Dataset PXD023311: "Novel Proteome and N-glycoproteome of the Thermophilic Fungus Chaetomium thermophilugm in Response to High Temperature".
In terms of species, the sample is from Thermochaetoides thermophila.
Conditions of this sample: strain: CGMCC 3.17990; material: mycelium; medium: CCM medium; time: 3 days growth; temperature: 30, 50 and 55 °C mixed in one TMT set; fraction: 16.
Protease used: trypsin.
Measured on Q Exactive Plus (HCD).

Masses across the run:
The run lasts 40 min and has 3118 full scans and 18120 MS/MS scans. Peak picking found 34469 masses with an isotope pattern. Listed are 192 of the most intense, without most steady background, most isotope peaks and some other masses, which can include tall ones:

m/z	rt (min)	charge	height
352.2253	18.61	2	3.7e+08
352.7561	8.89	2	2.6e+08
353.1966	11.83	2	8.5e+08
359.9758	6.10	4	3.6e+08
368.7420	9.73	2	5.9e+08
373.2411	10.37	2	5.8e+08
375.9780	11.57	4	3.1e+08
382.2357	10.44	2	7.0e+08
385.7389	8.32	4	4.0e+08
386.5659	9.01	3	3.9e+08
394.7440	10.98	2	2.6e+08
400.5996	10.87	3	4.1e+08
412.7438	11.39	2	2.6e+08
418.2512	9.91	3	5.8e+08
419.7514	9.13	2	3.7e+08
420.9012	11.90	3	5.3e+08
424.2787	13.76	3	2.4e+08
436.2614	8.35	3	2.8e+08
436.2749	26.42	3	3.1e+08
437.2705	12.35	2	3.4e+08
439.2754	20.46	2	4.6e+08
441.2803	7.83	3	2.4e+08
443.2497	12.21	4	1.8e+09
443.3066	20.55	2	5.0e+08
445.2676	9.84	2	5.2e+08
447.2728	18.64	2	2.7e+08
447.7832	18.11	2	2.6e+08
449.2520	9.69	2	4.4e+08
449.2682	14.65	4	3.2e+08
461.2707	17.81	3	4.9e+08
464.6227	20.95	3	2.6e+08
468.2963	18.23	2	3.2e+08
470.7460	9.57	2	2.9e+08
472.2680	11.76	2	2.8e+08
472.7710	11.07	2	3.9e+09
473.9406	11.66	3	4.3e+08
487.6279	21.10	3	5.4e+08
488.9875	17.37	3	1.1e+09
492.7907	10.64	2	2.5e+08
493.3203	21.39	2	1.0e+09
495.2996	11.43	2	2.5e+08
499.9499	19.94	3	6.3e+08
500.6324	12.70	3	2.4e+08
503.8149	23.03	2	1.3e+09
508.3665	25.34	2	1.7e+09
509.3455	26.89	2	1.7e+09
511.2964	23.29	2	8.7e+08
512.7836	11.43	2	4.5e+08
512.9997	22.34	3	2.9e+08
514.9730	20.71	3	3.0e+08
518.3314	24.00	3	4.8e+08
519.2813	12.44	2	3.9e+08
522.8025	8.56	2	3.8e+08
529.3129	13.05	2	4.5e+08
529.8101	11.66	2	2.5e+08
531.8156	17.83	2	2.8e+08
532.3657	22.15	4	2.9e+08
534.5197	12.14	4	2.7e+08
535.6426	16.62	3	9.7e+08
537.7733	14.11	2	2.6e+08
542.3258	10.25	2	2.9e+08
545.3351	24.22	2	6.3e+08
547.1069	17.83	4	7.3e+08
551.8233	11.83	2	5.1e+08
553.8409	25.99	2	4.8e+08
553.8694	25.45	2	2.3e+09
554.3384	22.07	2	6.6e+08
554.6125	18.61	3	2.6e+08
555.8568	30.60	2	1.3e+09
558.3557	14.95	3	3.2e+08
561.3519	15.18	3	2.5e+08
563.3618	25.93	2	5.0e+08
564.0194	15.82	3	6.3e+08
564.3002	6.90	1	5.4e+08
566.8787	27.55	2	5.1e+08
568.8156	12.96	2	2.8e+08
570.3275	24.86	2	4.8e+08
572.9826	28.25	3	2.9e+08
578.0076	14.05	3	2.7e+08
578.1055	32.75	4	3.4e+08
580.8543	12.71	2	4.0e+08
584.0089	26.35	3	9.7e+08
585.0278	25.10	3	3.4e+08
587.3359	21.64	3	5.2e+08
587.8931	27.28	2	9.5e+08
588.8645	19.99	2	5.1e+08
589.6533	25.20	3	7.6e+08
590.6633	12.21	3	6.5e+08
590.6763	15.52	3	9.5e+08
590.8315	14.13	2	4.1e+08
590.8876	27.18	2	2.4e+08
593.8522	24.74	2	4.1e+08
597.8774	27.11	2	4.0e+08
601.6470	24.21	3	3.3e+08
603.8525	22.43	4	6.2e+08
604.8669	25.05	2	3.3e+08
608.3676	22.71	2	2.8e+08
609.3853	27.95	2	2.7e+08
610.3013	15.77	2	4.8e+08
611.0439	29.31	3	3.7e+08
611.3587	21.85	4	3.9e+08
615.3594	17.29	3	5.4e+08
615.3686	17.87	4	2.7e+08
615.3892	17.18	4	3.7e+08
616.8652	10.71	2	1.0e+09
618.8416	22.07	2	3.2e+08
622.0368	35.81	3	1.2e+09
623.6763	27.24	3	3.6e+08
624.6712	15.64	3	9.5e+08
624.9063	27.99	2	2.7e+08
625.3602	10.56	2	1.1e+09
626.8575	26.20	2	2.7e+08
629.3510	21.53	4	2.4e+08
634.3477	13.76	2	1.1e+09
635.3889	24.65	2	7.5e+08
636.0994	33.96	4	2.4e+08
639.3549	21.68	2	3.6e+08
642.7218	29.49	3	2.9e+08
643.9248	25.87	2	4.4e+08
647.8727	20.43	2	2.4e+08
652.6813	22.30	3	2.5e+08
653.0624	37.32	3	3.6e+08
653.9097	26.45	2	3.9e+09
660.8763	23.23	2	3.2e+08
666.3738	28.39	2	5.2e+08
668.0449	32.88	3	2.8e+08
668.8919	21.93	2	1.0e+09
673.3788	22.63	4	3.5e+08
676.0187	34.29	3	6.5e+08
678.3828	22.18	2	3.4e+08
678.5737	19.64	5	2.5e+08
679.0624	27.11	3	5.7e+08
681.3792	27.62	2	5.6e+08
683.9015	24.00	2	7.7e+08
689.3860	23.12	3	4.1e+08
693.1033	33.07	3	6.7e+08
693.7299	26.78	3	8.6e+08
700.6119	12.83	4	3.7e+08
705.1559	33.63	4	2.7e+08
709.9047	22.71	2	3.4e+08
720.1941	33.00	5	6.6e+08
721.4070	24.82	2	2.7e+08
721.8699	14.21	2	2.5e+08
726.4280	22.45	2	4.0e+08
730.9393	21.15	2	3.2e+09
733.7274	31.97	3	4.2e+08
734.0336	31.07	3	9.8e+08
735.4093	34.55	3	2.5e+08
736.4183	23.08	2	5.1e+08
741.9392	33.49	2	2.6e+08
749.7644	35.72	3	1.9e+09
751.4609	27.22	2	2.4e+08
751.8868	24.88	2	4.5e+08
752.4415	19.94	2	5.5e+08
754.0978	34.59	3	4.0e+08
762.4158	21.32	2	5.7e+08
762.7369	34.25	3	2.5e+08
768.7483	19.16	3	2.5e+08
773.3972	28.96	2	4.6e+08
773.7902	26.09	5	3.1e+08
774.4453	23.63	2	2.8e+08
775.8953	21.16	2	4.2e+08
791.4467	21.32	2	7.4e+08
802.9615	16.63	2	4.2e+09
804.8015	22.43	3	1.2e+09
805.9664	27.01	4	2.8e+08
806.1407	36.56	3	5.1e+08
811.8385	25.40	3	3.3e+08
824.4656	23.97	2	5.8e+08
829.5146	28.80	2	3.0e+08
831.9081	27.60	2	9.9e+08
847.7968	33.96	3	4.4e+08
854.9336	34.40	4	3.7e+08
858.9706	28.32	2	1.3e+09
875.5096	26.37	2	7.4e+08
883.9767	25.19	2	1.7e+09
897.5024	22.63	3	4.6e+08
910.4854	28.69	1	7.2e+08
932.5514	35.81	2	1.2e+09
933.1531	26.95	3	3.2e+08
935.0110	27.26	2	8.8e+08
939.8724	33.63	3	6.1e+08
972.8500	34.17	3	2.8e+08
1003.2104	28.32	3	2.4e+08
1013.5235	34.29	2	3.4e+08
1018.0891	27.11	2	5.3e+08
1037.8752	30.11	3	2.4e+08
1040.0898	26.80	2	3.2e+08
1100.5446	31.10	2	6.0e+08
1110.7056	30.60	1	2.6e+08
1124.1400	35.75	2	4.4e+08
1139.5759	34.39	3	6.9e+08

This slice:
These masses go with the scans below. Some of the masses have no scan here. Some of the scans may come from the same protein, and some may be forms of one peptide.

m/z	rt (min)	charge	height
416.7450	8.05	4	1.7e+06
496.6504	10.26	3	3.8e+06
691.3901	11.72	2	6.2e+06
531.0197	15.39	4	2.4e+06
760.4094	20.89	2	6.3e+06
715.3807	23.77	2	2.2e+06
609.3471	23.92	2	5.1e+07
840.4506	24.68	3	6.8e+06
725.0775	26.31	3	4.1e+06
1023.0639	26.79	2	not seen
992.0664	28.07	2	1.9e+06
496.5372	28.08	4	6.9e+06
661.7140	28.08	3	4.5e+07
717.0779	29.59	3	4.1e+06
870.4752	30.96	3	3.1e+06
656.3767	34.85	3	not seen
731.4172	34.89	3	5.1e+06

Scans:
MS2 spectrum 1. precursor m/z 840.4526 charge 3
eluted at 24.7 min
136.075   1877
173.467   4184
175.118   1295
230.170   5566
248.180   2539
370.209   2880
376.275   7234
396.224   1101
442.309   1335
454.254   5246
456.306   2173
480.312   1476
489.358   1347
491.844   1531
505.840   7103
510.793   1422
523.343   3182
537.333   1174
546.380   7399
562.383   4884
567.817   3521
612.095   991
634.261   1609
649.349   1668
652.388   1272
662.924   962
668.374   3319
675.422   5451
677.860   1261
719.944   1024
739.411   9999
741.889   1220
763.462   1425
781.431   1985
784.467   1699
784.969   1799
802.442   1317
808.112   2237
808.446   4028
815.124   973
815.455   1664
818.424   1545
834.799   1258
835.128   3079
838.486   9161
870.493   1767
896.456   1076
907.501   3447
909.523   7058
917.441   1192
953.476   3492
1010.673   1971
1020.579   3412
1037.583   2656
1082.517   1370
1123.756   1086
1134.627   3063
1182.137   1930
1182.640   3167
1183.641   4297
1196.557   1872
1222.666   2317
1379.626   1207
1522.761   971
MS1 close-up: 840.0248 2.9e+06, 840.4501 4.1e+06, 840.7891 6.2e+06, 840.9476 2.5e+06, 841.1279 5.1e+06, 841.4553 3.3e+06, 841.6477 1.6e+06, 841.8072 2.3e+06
What each peak is:
m/z 136.075: imm. Y
m/z 230.170: tag ion
m/z 370.209: b5++
m/z 376.275: y1
m/z 396.224: int PALN
m/z 454.254: b7++
m/z 480.312: b2
m/z 489.358: y2
m/z 510.793: b8++
m/z 537.333: b3
m/z 546.380: y3
m/z 567.817: b9++
m/z 649.349: b10++
m/z 668.374: b4
m/z 675.422: y4
m/z 677.860: b11++
m/z 739.411: b5
m/z 741.889: b12++
m/z 838.486: y5
m/z 907.501: b7
m/z 909.523: y6
m/z 1020.579: b8
m/z 1037.583: y7
m/z 1134.627: b9
m/z 1222.666: y9
Top candidate: (tmt)-IHGMAPALNYGQQAYEGLK(tmt)
Est. probability: 0.99

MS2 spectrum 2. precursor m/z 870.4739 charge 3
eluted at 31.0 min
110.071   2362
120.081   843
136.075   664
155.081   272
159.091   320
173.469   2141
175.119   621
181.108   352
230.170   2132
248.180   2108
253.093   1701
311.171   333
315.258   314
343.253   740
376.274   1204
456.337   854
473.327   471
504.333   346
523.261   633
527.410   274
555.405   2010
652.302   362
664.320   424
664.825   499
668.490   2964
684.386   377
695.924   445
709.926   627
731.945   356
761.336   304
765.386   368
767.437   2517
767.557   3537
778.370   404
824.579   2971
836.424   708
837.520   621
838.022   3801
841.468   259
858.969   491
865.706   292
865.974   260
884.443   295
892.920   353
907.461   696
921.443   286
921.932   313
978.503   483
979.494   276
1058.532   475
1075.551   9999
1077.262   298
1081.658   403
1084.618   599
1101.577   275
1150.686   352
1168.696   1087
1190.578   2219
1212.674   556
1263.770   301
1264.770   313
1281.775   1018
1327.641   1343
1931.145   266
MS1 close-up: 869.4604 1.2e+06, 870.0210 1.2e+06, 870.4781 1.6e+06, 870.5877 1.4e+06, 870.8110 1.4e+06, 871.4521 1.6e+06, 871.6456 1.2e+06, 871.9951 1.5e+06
What each peak is:
m/z 110.071: imm. H
m/z 136.075: imm. Y
m/z 155.081: int GP
m/z 175.119: y1
m/z 230.170: tag ion
m/z 253.093: int HD
m/z 311.171: int PAAA
m/z 315.258: a1
m/z 343.253: b1
m/z 456.337: b2
m/z 523.261: y4
m/z 527.410: a3
m/z 555.405: b3
m/z 652.302: y5
m/z 664.320: y12++
m/z 664.825: y12++ iso1
m/z 668.490: b4
m/z 709.926: b11++
m/z 765.386: y6
m/z 767.437: b12++
m/z 767.557: b5
m/z 824.579: b6
m/z 836.424: y7
m/z 892.920: y16++
m/z 907.461: y8
m/z 978.503: y9
m/z 1058.532: y10-NH3
m/z 1075.551: y10
m/z 1081.658: b8
m/z 1150.686: b9-H2O
m/z 1168.696: b9
m/z 1190.578: y11
m/z 1263.770: b10-H2O
m/z 1264.770: b10-H2O iso1
m/z 1281.775: b10
m/z 1327.641: y12
Top candidate: (tmt)-LLVIVGPC(cam)SIHDPAAAIEYANR as its M+1 isotope
Est. probability: 0.99

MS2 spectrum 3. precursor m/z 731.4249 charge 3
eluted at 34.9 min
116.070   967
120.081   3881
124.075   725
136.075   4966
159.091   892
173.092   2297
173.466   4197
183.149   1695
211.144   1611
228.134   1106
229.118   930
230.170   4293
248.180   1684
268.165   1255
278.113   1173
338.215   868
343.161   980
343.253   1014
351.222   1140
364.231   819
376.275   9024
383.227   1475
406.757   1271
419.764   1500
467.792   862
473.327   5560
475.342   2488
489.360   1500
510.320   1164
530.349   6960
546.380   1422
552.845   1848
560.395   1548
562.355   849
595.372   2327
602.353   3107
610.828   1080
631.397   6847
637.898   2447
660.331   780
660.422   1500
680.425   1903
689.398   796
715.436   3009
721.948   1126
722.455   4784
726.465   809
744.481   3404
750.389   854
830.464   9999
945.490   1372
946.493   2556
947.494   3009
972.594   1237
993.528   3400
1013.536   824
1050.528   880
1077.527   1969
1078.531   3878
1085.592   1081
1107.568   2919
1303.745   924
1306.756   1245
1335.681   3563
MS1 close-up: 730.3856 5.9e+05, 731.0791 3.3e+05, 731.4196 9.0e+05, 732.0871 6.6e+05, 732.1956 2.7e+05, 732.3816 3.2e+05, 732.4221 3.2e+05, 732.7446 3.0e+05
What each peak is:
m/z 136.075: imm. Y
m/z 228.134: int NL
m/z 229.118: int LD
m/z 230.170: tag ion
m/z 278.113: int YN
m/z 343.161: int NLD
m/z 343.253: b1
m/z 364.231: y5-NH3++
m/z 376.275: y1
m/z 473.327: y2
m/z 530.349: y3
m/z 602.353: b4
m/z 631.397: y4
m/z 715.436: b5
m/z 726.465: y5-H2O
m/z 744.481: y5
m/z 830.464: b6
m/z 972.594: y7
m/z 993.528: b7
m/z 1107.568: b8
m/z 1335.681: b10
Top candidate: (tmt)-LAGMLDYNLDILTGPK(tmt)
Est. probability: 0.90

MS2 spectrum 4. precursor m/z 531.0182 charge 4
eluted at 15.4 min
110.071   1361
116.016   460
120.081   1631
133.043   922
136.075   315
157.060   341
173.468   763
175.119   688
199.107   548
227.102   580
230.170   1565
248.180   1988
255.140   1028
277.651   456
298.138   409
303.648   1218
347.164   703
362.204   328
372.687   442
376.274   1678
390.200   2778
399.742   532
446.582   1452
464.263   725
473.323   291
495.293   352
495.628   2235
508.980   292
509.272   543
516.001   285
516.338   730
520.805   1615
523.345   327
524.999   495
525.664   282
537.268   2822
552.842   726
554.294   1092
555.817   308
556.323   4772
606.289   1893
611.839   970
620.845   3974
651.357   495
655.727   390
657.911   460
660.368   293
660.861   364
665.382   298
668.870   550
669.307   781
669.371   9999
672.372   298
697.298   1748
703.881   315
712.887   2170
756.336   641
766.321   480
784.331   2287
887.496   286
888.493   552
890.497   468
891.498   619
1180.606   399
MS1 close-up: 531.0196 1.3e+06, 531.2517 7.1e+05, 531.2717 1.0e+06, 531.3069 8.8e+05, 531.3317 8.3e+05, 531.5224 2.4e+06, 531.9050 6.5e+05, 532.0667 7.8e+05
What each peak is:
m/z 110.071: imm. H
m/z 120.081: imm. F
m/z 133.043: imm. C(cam)
m/z 175.119: y1
m/z 199.107: int PE-CO
m/z 227.102: int PE
m/z 230.170: tag ion
m/z 298.138: int PEA
m/z 362.204: a1
m/z 390.200: b1
m/z 399.742: y4++
m/z 446.582: y9+++
m/z 464.263: y5++
m/z 509.272: a2
m/z 520.805: y6++
m/z 537.268: b2
m/z 556.323: y7++
m/z 611.839: y8-H2O++
m/z 620.845: y8++
m/z 660.368: y9-H2O++
m/z 660.861: y9-NH3++
m/z 669.307: a3
m/z 669.371: y9++
m/z 697.298: b3
m/z 703.881: y10-H2O++
m/z 712.887: y10++
m/z 756.336: a4
m/z 766.321: b4-H2O
m/z 784.331: b4
Top candidate: (tmt)-C(cam)FC(cam)SPEALEEHK(tmt)R
Est. probability: 0.99

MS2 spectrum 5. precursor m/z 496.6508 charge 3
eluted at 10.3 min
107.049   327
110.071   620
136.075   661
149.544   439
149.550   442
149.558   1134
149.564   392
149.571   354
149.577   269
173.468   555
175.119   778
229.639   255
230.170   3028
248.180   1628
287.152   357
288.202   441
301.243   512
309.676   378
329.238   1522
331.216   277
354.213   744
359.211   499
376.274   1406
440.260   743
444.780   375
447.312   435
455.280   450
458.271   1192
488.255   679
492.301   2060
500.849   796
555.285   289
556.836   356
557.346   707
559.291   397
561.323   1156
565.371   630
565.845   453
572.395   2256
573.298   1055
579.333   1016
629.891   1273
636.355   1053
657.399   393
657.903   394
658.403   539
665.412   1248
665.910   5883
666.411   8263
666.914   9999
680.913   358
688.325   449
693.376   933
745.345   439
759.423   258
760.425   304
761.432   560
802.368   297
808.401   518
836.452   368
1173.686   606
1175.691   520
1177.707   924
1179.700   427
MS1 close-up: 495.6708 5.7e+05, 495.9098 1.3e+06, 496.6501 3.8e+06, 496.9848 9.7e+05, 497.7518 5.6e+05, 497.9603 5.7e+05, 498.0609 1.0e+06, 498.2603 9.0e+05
What each peak is:
m/z 230.170: tag ion
m/z 331.216: a1
m/z 359.211: b1
m/z 376.274: y1
m/z 488.255: b2
m/z 500.849: y5++
m/z 556.836: b6++
m/z 559.291: b3
m/z 565.371: y6++
m/z 572.395: y3
Top candidate: (tmt)-EEAK(tmt)PVK(tmt)
Est. probability: 0.90

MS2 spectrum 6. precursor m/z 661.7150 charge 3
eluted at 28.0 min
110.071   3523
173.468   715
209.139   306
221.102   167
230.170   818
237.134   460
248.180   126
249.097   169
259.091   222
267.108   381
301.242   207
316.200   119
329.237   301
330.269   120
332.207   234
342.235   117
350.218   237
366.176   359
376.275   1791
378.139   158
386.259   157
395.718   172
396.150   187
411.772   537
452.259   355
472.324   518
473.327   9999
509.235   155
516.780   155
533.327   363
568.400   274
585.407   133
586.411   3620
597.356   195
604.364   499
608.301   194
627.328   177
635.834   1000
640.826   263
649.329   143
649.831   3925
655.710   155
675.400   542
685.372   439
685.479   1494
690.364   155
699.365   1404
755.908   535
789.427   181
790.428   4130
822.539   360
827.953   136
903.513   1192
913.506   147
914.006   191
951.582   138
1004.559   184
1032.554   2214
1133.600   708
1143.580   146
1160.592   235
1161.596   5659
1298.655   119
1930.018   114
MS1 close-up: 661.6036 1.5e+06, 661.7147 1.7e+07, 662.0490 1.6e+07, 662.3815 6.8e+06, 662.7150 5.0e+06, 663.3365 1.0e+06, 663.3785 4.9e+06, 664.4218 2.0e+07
What each peak is:
m/z 110.071: imm. H
m/z 209.139: int HV-CO
m/z 230.170: tag ion
m/z 237.134: int HV
m/z 249.097: int EH-H2O
m/z 259.091: int EE
m/z 267.108: int EH
m/z 301.242: a1
m/z 329.237: b1
m/z 350.218: int HVI
m/z 366.176: int EHV
m/z 376.275: y1
m/z 378.139: int EEH-H2O
m/z 386.259: b2
m/z 396.150: int EEH
m/z 411.772: y5++
m/z 473.327: y2
m/z 509.235: int IEEH
m/z 533.327: b3
m/z 568.400: y3-H2O
m/z 586.411: y3
m/z 597.356: y8++
m/z 604.364: b4
m/z 640.826: b10-H2O++
m/z 649.831: b10++
m/z 655.710: prec-H2O+++
m/z 675.400: b5
m/z 685.479: y4
m/z 690.364: b11-H2O++
m/z 699.365: b11++
m/z 755.908: b12++
m/z 790.428: b6
m/z 822.539: y5
m/z 827.953: y13++
m/z 903.513: b7
m/z 951.582: y6
m/z 1004.559: a8
m/z 1032.554: b8
m/z 1133.600: a9
m/z 1143.580: b9-H2O
m/z 1161.596: b9
m/z 1298.655: b10
Top candidate: (tmt)-VGFAADIEEHVIPK(tmt)
Est. probability: 0.99

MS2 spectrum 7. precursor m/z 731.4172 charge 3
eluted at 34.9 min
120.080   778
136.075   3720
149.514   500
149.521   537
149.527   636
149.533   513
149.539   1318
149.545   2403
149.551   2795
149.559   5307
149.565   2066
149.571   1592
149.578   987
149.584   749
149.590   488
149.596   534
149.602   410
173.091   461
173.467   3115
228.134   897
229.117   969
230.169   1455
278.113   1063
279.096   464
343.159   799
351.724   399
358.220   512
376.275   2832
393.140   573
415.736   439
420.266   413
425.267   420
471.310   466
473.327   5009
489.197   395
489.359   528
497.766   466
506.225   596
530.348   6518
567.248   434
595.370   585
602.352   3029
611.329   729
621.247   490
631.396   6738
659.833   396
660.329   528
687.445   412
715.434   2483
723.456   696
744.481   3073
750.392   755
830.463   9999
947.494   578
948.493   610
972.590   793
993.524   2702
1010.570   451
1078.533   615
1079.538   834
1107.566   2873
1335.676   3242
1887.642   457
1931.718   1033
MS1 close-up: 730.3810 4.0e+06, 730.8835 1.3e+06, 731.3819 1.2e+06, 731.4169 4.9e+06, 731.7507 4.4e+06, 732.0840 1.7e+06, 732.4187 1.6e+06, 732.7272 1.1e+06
The same precursor as scan 3 and at about the same time. The peaks in common include scan 3's b8, b10, y1, y2, y3, y4, y5 and y7.
What each peak is:
m/z 136.075: imm. Y
m/z 228.134: int NL
m/z 229.117: int LD
m/z 230.169: tag ion
m/z 278.113: int YN
m/z 279.096: int DY
m/z 343.159: int NLD
m/z 376.275: y1
m/z 393.140: int DYN
m/z 471.310: b3
m/z 473.327: y2
m/z 506.225: int LDYN
m/z 530.348: y3
m/z 602.352: b4
m/z 631.396: y4
m/z 687.445: a5
m/z 715.434: b5
m/z 744.481: y5
m/z 830.463: b6
m/z 972.590: y7
m/z 993.524: b7
m/z 1107.566: b8
m/z 1335.676: b10
Top candidate: (tmt)-LAGMLDYNLDILTGPK(tmt)
Est. probability: 0.99

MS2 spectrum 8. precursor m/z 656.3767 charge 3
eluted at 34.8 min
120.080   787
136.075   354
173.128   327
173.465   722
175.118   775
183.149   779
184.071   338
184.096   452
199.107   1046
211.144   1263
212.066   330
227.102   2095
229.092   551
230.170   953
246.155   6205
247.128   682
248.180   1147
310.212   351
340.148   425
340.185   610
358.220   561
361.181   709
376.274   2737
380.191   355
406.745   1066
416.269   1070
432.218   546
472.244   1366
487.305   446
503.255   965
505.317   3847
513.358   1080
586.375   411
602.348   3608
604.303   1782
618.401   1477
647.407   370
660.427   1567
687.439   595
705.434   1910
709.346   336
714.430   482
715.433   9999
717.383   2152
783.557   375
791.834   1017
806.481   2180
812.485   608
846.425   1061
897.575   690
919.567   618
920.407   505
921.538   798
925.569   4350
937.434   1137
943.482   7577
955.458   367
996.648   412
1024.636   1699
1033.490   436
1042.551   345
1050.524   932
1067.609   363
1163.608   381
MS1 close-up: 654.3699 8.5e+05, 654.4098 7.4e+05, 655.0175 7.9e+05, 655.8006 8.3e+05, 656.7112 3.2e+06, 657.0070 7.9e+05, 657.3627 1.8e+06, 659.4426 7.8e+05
What each peak is:
m/z 175.118: y1
m/z 183.149: int LP-CO
m/z 199.107: int PE-CO
m/z 211.144: int LP
m/z 227.102: int PE
m/z 230.170: tag ion
m/z 246.155: y2
m/z 310.212: int PLV
m/z 340.185: int PEL
m/z 361.181: y3
m/z 416.269: b2
m/z 432.218: y4
m/z 472.244: y9++
m/z 503.255: y5
m/z 602.348: b3
m/z 604.303: y6
m/z 687.439: a4
m/z 715.433: b4
m/z 717.383: y7
m/z 812.485: b5
m/z 846.425: y8
m/z 897.575: a6
m/z 925.569: b6
m/z 943.482: y9
m/z 1024.636: b7
m/z 1042.551: y10
Top candidate: (tmt)-SVWLPLVPELTAAN(deam)AR
Est. probability: 0.99

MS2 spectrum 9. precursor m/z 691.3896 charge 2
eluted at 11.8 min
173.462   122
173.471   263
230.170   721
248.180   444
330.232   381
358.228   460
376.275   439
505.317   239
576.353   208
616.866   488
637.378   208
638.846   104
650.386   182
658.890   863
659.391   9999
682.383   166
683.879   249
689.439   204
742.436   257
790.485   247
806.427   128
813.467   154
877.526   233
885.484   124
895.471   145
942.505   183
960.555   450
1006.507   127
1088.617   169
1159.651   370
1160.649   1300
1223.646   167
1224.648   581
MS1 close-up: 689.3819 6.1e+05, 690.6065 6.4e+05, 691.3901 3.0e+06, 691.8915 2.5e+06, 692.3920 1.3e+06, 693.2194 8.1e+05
What each peak is:
m/z 230.170: tag ion
m/z 330.232: a1
m/z 358.228: b1
m/z 376.275: y1
m/z 505.317: y2
m/z 576.353: y3
m/z 659.391: prec-CH4SO++
m/z 682.383: prec-H2O++
m/z 689.439: y4
m/z 790.485: y5
m/z 806.427: b5
m/z 813.467: b6-CH4SO
m/z 942.505: b7-CH4SO
m/z 960.555: y7-CH4SO
m/z 1006.507: b7
Top candidate: (tmt)-QM(ox)STLAEK(tmt)
Est. probability: 0.90

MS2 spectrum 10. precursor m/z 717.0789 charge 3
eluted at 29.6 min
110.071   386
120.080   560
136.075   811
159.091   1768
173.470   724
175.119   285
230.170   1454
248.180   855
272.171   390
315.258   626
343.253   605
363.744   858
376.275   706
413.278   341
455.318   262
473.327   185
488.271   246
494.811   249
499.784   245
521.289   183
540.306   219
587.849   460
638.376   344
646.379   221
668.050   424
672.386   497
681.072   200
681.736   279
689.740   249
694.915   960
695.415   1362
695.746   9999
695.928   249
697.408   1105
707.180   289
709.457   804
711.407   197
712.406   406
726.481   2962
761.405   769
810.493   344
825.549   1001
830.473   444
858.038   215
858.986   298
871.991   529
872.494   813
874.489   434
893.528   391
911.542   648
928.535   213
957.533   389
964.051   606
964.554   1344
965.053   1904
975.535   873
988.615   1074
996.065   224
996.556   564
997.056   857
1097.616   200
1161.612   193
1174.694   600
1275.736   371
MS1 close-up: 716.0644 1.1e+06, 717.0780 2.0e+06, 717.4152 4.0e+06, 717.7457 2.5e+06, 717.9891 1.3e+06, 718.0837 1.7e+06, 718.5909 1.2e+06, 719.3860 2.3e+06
What each peak is:
m/z 136.075: imm. Y
m/z 159.091: imm. W
m/z 175.119: y1
m/z 230.170: tag ion
m/z 272.171: y2
m/z 315.258: a1
m/z 343.253: b1
m/z 363.744: y4++
m/z 413.278: y5++
m/z 494.811: y6++
m/z 587.849: y7++
m/z 638.376: y8++
m/z 646.379: b4
m/z 694.915: y9++
m/z 695.415: y9++ iso1
m/z 695.746: prec-CH4SO+++
m/z 697.408: b5-CH4SO
m/z 709.457: y4-NH3
m/z 711.407: prec-NH3+++
m/z 726.481: y4
m/z 761.405: b5
m/z 810.493: b6-CH4SO
m/z 825.549: y5
m/z 830.473: y12++
m/z 874.489: b6
m/z 911.542: b7-CH4SO
m/z 957.533: b7-H2O
m/z 975.535: b7
m/z 988.615: y6
m/z 1097.616: b8-CH4SO
m/z 1161.612: b8
m/z 1174.694: y7
m/z 1275.736: y8
Top candidate: (tmt)-LM(ox)GVDLTWYVPK(tmt)PR
Est. probability: 0.99

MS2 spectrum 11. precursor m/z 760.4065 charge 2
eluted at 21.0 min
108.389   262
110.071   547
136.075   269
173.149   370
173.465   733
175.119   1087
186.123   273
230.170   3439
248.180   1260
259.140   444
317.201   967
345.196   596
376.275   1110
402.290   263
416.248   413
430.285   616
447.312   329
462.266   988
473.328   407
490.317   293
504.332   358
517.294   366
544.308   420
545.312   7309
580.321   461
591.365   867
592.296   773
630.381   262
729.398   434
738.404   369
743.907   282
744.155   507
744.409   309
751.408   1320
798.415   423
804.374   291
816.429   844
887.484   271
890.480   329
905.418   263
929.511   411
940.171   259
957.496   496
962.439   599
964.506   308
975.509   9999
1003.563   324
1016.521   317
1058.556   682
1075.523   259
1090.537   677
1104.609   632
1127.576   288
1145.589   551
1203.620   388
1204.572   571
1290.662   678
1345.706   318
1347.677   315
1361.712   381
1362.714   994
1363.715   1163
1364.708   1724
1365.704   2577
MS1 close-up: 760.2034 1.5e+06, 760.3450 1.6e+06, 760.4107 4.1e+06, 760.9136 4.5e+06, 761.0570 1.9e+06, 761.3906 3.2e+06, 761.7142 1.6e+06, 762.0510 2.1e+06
What each peak is:
m/z 175.119: y1
m/z 230.170: tag ion
m/z 259.140: y2-NH3
m/z 317.201: b1
m/z 402.290: a2
m/z 430.285: b2
m/z 462.266: y4
m/z 545.312: b3
m/z 729.398: b5
m/z 751.408: prec-H2O++
m/z 798.415: b6-H2O
m/z 816.429: b6
m/z 929.511: b7
m/z 957.496: y9-H2O
m/z 975.509: y9
m/z 1058.556: b8
m/z 1090.537: y10
m/z 1127.576: b9-H2O
m/z 1145.589: b9
m/z 1203.620: y11
m/z 1345.706: b11
Top candidate: (tmt)-SLDPSSIESVTR
Est. probability: 0.90
Probable co-eluting peptide: (tmt)-WTLEQEQK(tmt) (2+, m/z 760.43): y1 376.275, y2 504.332, b2 517.294, b3 630.381, b5 887.484, y5 890.480, y6 1003.563, b6 1016.521, y7 1104.609

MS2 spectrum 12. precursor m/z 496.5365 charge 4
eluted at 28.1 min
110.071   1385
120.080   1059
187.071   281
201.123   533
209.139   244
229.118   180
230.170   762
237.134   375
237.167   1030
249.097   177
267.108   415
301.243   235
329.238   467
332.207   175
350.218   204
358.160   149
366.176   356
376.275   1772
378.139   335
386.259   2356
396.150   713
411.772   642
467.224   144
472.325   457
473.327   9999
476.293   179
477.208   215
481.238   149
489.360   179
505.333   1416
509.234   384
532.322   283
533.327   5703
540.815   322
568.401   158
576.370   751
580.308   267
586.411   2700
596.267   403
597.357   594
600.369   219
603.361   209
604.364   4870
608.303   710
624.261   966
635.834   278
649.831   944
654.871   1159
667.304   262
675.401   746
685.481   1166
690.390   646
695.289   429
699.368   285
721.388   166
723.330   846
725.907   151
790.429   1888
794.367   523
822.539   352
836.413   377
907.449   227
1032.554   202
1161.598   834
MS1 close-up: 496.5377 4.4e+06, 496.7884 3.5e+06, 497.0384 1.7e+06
The same neutral mass as scan 6, in a different charge state and at about the same time. Shared peaks include that scan's b11++, y1, y2, y3, y4, y5, y5++ and y8++.
What each peak is:
m/z 110.071: imm. H
m/z 120.080: imm. F
m/z 187.071: int AD
m/z 201.123: int DI-CO
m/z 209.139: int HV-CO
m/z 229.118: int DI
m/z 230.170: tag ion
m/z 237.134: int HV
m/z 237.167: y2++
m/z 249.097: int EH-H2O
m/z 267.108: int EH
m/z 301.243: a1
m/z 329.238: b1
m/z 350.218: int HVI
m/z 358.160: int DIE
m/z 366.176: int EHV
m/z 376.275: y1
m/z 378.139: int EEH-H2O
m/z 386.259: b2
m/z 396.150: int EEH
m/z 411.772: y5++
m/z 473.327: y2
m/z 476.293: y6++
m/z 505.333: a3
m/z 509.234: int IEEH
m/z 533.327: b3
m/z 540.815: y7++
m/z 568.401: y3-H2O
m/z 576.370: a4
m/z 586.411: y3
m/z 597.357: y8++
m/z 604.364: b4
m/z 649.831: b10++
m/z 654.871: y9++
m/z 675.401: b5
m/z 685.481: y4
m/z 690.390: y10++
m/z 699.368: b11++
m/z 725.907: y11++
m/z 790.429: b6
m/z 822.539: y5
m/z 1032.554: b8
m/z 1161.598: b9
Top candidate: (tmt)-VGFAADIEEHVIPK(tmt)
Est. probability: 0.99

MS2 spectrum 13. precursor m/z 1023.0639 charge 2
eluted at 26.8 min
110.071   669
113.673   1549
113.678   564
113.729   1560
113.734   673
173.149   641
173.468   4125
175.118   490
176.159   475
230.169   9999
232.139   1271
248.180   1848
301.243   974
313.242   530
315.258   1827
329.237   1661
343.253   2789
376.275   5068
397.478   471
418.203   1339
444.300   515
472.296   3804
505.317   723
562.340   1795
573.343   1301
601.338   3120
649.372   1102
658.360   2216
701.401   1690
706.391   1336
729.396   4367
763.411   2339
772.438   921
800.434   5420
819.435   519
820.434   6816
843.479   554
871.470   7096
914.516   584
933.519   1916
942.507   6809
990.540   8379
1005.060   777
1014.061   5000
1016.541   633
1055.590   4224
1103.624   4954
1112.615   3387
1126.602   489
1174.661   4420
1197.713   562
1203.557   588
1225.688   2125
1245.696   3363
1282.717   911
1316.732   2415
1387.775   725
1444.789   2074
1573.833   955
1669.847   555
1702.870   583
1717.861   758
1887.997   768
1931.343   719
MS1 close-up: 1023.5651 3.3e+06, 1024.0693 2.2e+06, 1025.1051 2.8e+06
What each peak is:
m/z 230.169: tag ion
m/z 315.258: a1
m/z 343.253: b1
m/z 376.275: y1
m/z 444.300: a2
m/z 472.296: b2
m/z 505.317: y2
m/z 562.340: y3
m/z 573.343: a3
m/z 601.338: b3
m/z 649.372: y4
m/z 658.360: b4
m/z 701.401: a5
m/z 706.391: y5
m/z 729.396: b5
m/z 763.411: y6
m/z 772.438: a6
m/z 800.434: b6
m/z 820.434: y7
m/z 843.479: a7
m/z 871.470: b7
m/z 914.516: a8
m/z 933.519: y8
m/z 942.507: b8
m/z 990.540: y9
m/z 1014.061: prec-H2O++
m/z 1055.590: b9
m/z 1103.624: y10
m/z 1112.615: b10
m/z 1174.661: y11
m/z 1225.688: b11
m/z 1245.696: y12
m/z 1282.717: b12
m/z 1316.732: y13
m/z 1387.775: y14
m/z 1444.789: y15
m/z 1573.833: y16
m/z 1669.847: b17
m/z 1702.870: y17
Top candidate: (tmt)-LEEGAAAALGLGGGSGEK(tmt)
Est. probability: 0.99

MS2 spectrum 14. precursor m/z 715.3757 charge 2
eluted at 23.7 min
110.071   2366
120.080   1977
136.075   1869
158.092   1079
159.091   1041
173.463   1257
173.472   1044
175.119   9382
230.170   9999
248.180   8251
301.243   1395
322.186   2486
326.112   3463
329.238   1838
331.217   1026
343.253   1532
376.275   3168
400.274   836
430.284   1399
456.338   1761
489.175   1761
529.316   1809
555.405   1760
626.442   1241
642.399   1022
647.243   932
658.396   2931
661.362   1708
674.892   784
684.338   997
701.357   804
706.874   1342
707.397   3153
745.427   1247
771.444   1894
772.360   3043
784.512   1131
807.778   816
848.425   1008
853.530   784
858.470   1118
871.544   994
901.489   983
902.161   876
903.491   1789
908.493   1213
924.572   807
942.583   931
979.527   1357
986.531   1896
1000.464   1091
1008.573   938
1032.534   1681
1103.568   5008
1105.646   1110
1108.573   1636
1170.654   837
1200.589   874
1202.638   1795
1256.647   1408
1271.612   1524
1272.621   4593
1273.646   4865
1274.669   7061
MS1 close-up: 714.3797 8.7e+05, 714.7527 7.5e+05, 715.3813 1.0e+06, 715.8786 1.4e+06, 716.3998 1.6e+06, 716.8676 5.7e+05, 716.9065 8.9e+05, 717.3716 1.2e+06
What each peak is:
m/z 120.080: imm. F
m/z 136.075: imm. Y
m/z 158.092: y1-NH3
m/z 175.119: y1
m/z 230.170: tag ion
m/z 322.186: y2
m/z 331.217: b1
m/z 430.284: b2
m/z 658.396: b4
m/z 745.427: b5
m/z 772.360: y6
m/z 908.493: b6
m/z 979.527: b7
m/z 1000.464: y8
m/z 1108.573: b8
Top candidate: (tmt)-TVIDSYAEFR
Est. probability: 0.99

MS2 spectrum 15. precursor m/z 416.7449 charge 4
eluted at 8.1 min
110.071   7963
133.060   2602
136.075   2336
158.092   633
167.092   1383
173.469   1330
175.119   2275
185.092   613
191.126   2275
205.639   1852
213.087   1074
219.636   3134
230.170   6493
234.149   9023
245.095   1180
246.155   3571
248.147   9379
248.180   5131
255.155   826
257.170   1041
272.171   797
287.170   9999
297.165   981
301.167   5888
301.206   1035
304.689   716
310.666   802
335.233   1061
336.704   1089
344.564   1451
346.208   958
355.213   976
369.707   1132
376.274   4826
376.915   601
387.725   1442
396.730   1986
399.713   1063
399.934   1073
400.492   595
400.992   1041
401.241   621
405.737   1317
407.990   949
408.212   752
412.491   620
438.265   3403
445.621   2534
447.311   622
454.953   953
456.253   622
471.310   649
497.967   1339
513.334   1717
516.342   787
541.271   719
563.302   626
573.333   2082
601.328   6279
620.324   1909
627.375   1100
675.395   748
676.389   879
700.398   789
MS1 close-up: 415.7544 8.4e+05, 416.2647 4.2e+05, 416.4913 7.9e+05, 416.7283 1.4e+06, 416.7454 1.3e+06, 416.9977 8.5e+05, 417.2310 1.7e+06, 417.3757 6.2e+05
What each peak is:
m/z 110.071: imm. H
m/z 230.170: tag ion
m/z 248.147: b2++
m/z 257.170: y2++
m/z 301.206: b1
m/z 304.689: b3++
m/z 346.208: b4-H2O++
m/z 355.213: b4++
m/z 369.707: y4-NH3++
m/z 376.274: y1
m/z 396.730: b5-H2O++
m/z 405.737: b5++
m/z 412.491: prec-NH3++++
m/z 513.334: y2
m/z 627.375: y3
Top candidate: (tmt)-AH(cam)LTTVQNHK(tmt)
Est. probability: 0.35

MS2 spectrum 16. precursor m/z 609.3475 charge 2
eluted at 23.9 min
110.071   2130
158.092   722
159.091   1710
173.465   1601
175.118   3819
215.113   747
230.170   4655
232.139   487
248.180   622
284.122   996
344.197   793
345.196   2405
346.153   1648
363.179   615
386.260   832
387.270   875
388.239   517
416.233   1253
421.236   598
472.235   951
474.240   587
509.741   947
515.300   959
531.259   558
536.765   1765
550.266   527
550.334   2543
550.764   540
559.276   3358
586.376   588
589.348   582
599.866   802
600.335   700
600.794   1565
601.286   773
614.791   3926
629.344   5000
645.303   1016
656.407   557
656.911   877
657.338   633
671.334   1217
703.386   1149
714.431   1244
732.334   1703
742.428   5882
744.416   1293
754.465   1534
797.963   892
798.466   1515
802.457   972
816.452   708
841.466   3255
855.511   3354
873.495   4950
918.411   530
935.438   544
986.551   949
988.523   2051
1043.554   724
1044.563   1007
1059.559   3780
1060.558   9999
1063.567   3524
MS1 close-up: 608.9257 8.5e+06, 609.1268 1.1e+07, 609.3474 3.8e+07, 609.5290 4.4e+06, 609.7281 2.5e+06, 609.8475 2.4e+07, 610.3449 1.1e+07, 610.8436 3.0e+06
What each peak is:
m/z 158.092: y1-NH3
m/z 175.118: y1
m/z 215.113: y2-NH3
m/z 230.170: tag ion
m/z 232.139: y2
m/z 345.196: b1
m/z 346.153: y3-NH3
m/z 363.179: y3
m/z 388.239: a2
m/z 416.233: b2
m/z 515.300: b3
m/z 589.348: y5
m/z 600.335: prec-H2O++
m/z 629.344: b4
m/z 703.386: y6
m/z 714.431: a5
m/z 742.428: b5
m/z 802.457: y7
m/z 855.511: b6
m/z 873.495: y8
m/z 986.551: b7
Top candidate: (tmt)-DAVNIIMGR
Est. probability: 0.99

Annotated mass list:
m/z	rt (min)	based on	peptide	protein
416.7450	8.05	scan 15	(tmt)-AH(cam)LTTVQNHK(tmt) (only a guess)	Trehalose synthase-like protein (G0S338), if the peptide is right
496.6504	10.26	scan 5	(tmt)-EEAK(tmt)PVK(tmt)	Fe2OG dioxygenase domain-containing protein (G0S9U3)
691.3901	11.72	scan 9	(tmt)-QM(ox)STLAEK(tmt)	Trehalose synthase-like protein (G0S338)
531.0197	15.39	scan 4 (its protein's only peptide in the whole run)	(tmt)-C(cam)FC(cam)SPEALEEHK(tmt)R	Glutamate--tRNA ligase, mitochondrial (G0S6V2) (rests on one peptide)
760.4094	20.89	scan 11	(tmt)-SLDPSSIESVTR	Fe2OG dioxygenase domain-containing protein (G0S9U3)
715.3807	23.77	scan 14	(tmt)-TVIDSYAEFR	Trehalose synthase-like protein (G0S338)
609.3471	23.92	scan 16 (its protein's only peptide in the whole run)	(tmt)-DAVNIIMGR	Phospho-2-dehydro-3-deoxyheptonate aldolase (G0S988) (rests on one peptide)
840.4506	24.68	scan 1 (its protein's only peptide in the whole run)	(tmt)-IHGMAPALNYGQQAYEGLK(tmt)	Branched-chain amino acid aminotransferase-like protein (G0SC31) (rests on one peptide)
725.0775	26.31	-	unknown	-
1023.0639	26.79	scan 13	(tmt)-LEEGAAAALGLGGGSGEK(tmt)	Thioredoxin domain-containing protein (G0S8L0)
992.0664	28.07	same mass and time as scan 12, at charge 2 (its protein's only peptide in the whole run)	(tmt)-VGFAADIEEHVIPK(tmt)	Major facilitator superfamily (MFS) profile domain-containing protein (G0S0Z9) (rests on one peptide)
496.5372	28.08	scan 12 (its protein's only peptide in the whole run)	(tmt)-VGFAADIEEHVIPK(tmt)	Major facilitator superfamily (MFS) profile domain-containing protein (G0S0Z9) (rests on one peptide)
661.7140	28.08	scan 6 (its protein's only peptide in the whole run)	(tmt)-VGFAADIEEHVIPK(tmt)	Major facilitator superfamily (MFS) profile domain-containing protein (G0S0Z9) (rests on one peptide)
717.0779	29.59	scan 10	(tmt)-LM(ox)GVDLTWYVPK(tmt)PR	Trehalose synthase-like protein (G0S338)
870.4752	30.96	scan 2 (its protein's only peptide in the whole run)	(tmt)-LLVIVGPC(cam)SIHDPAAAIEYANR as its M+1 isotope	Phospho-2-dehydro-3-deoxyheptonate aldolase (G0S988) (rests on one peptide)
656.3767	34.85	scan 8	(tmt)-SVWLPLVPELTAAN(deam)AR	Thioredoxin domain-containing protein (G0S8L0)
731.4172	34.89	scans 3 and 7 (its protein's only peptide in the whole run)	(tmt)-LAGMLDYNLDILTGPK(tmt)	Putative ubiquitin fusion degradation protein (G0RZ35) (rests on one peptide)

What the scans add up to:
- Scans 2 and 16: 2 peptides of Phospho-2-dehydro-3-deoxyheptonate aldolase (CTHT_0044960, G0S988, Chaetomium thermophilum). These scans cover residues 48-56 and 60-81 of its 377 residues.
- Scans 5 and 11: 2 peptides of Fe2OG dioxygenase domain-containing protein (CTHT_0047190, G0S9U3, Chaetomium thermophilum). These scans cover residues 506-517 and 814-820 of its 1061 residues.
- Scans 8 and 13: 2 peptides of Thioredoxin domain-containing protein (CTHT_0038460, G0S8L0, Chaetomium thermophilum). These scans cover residues 499-514 and 731-748 of its 750 residues.
- Scans 9, 10 and 14: 3 peptides of Trehalose synthase-like protein (CTHT_0019540, G0S338, Chaetomium thermophilum). These scans cover residues 338-345, 568-581 and 784-793 of its 1039 residues. Scan 15 may belong here too.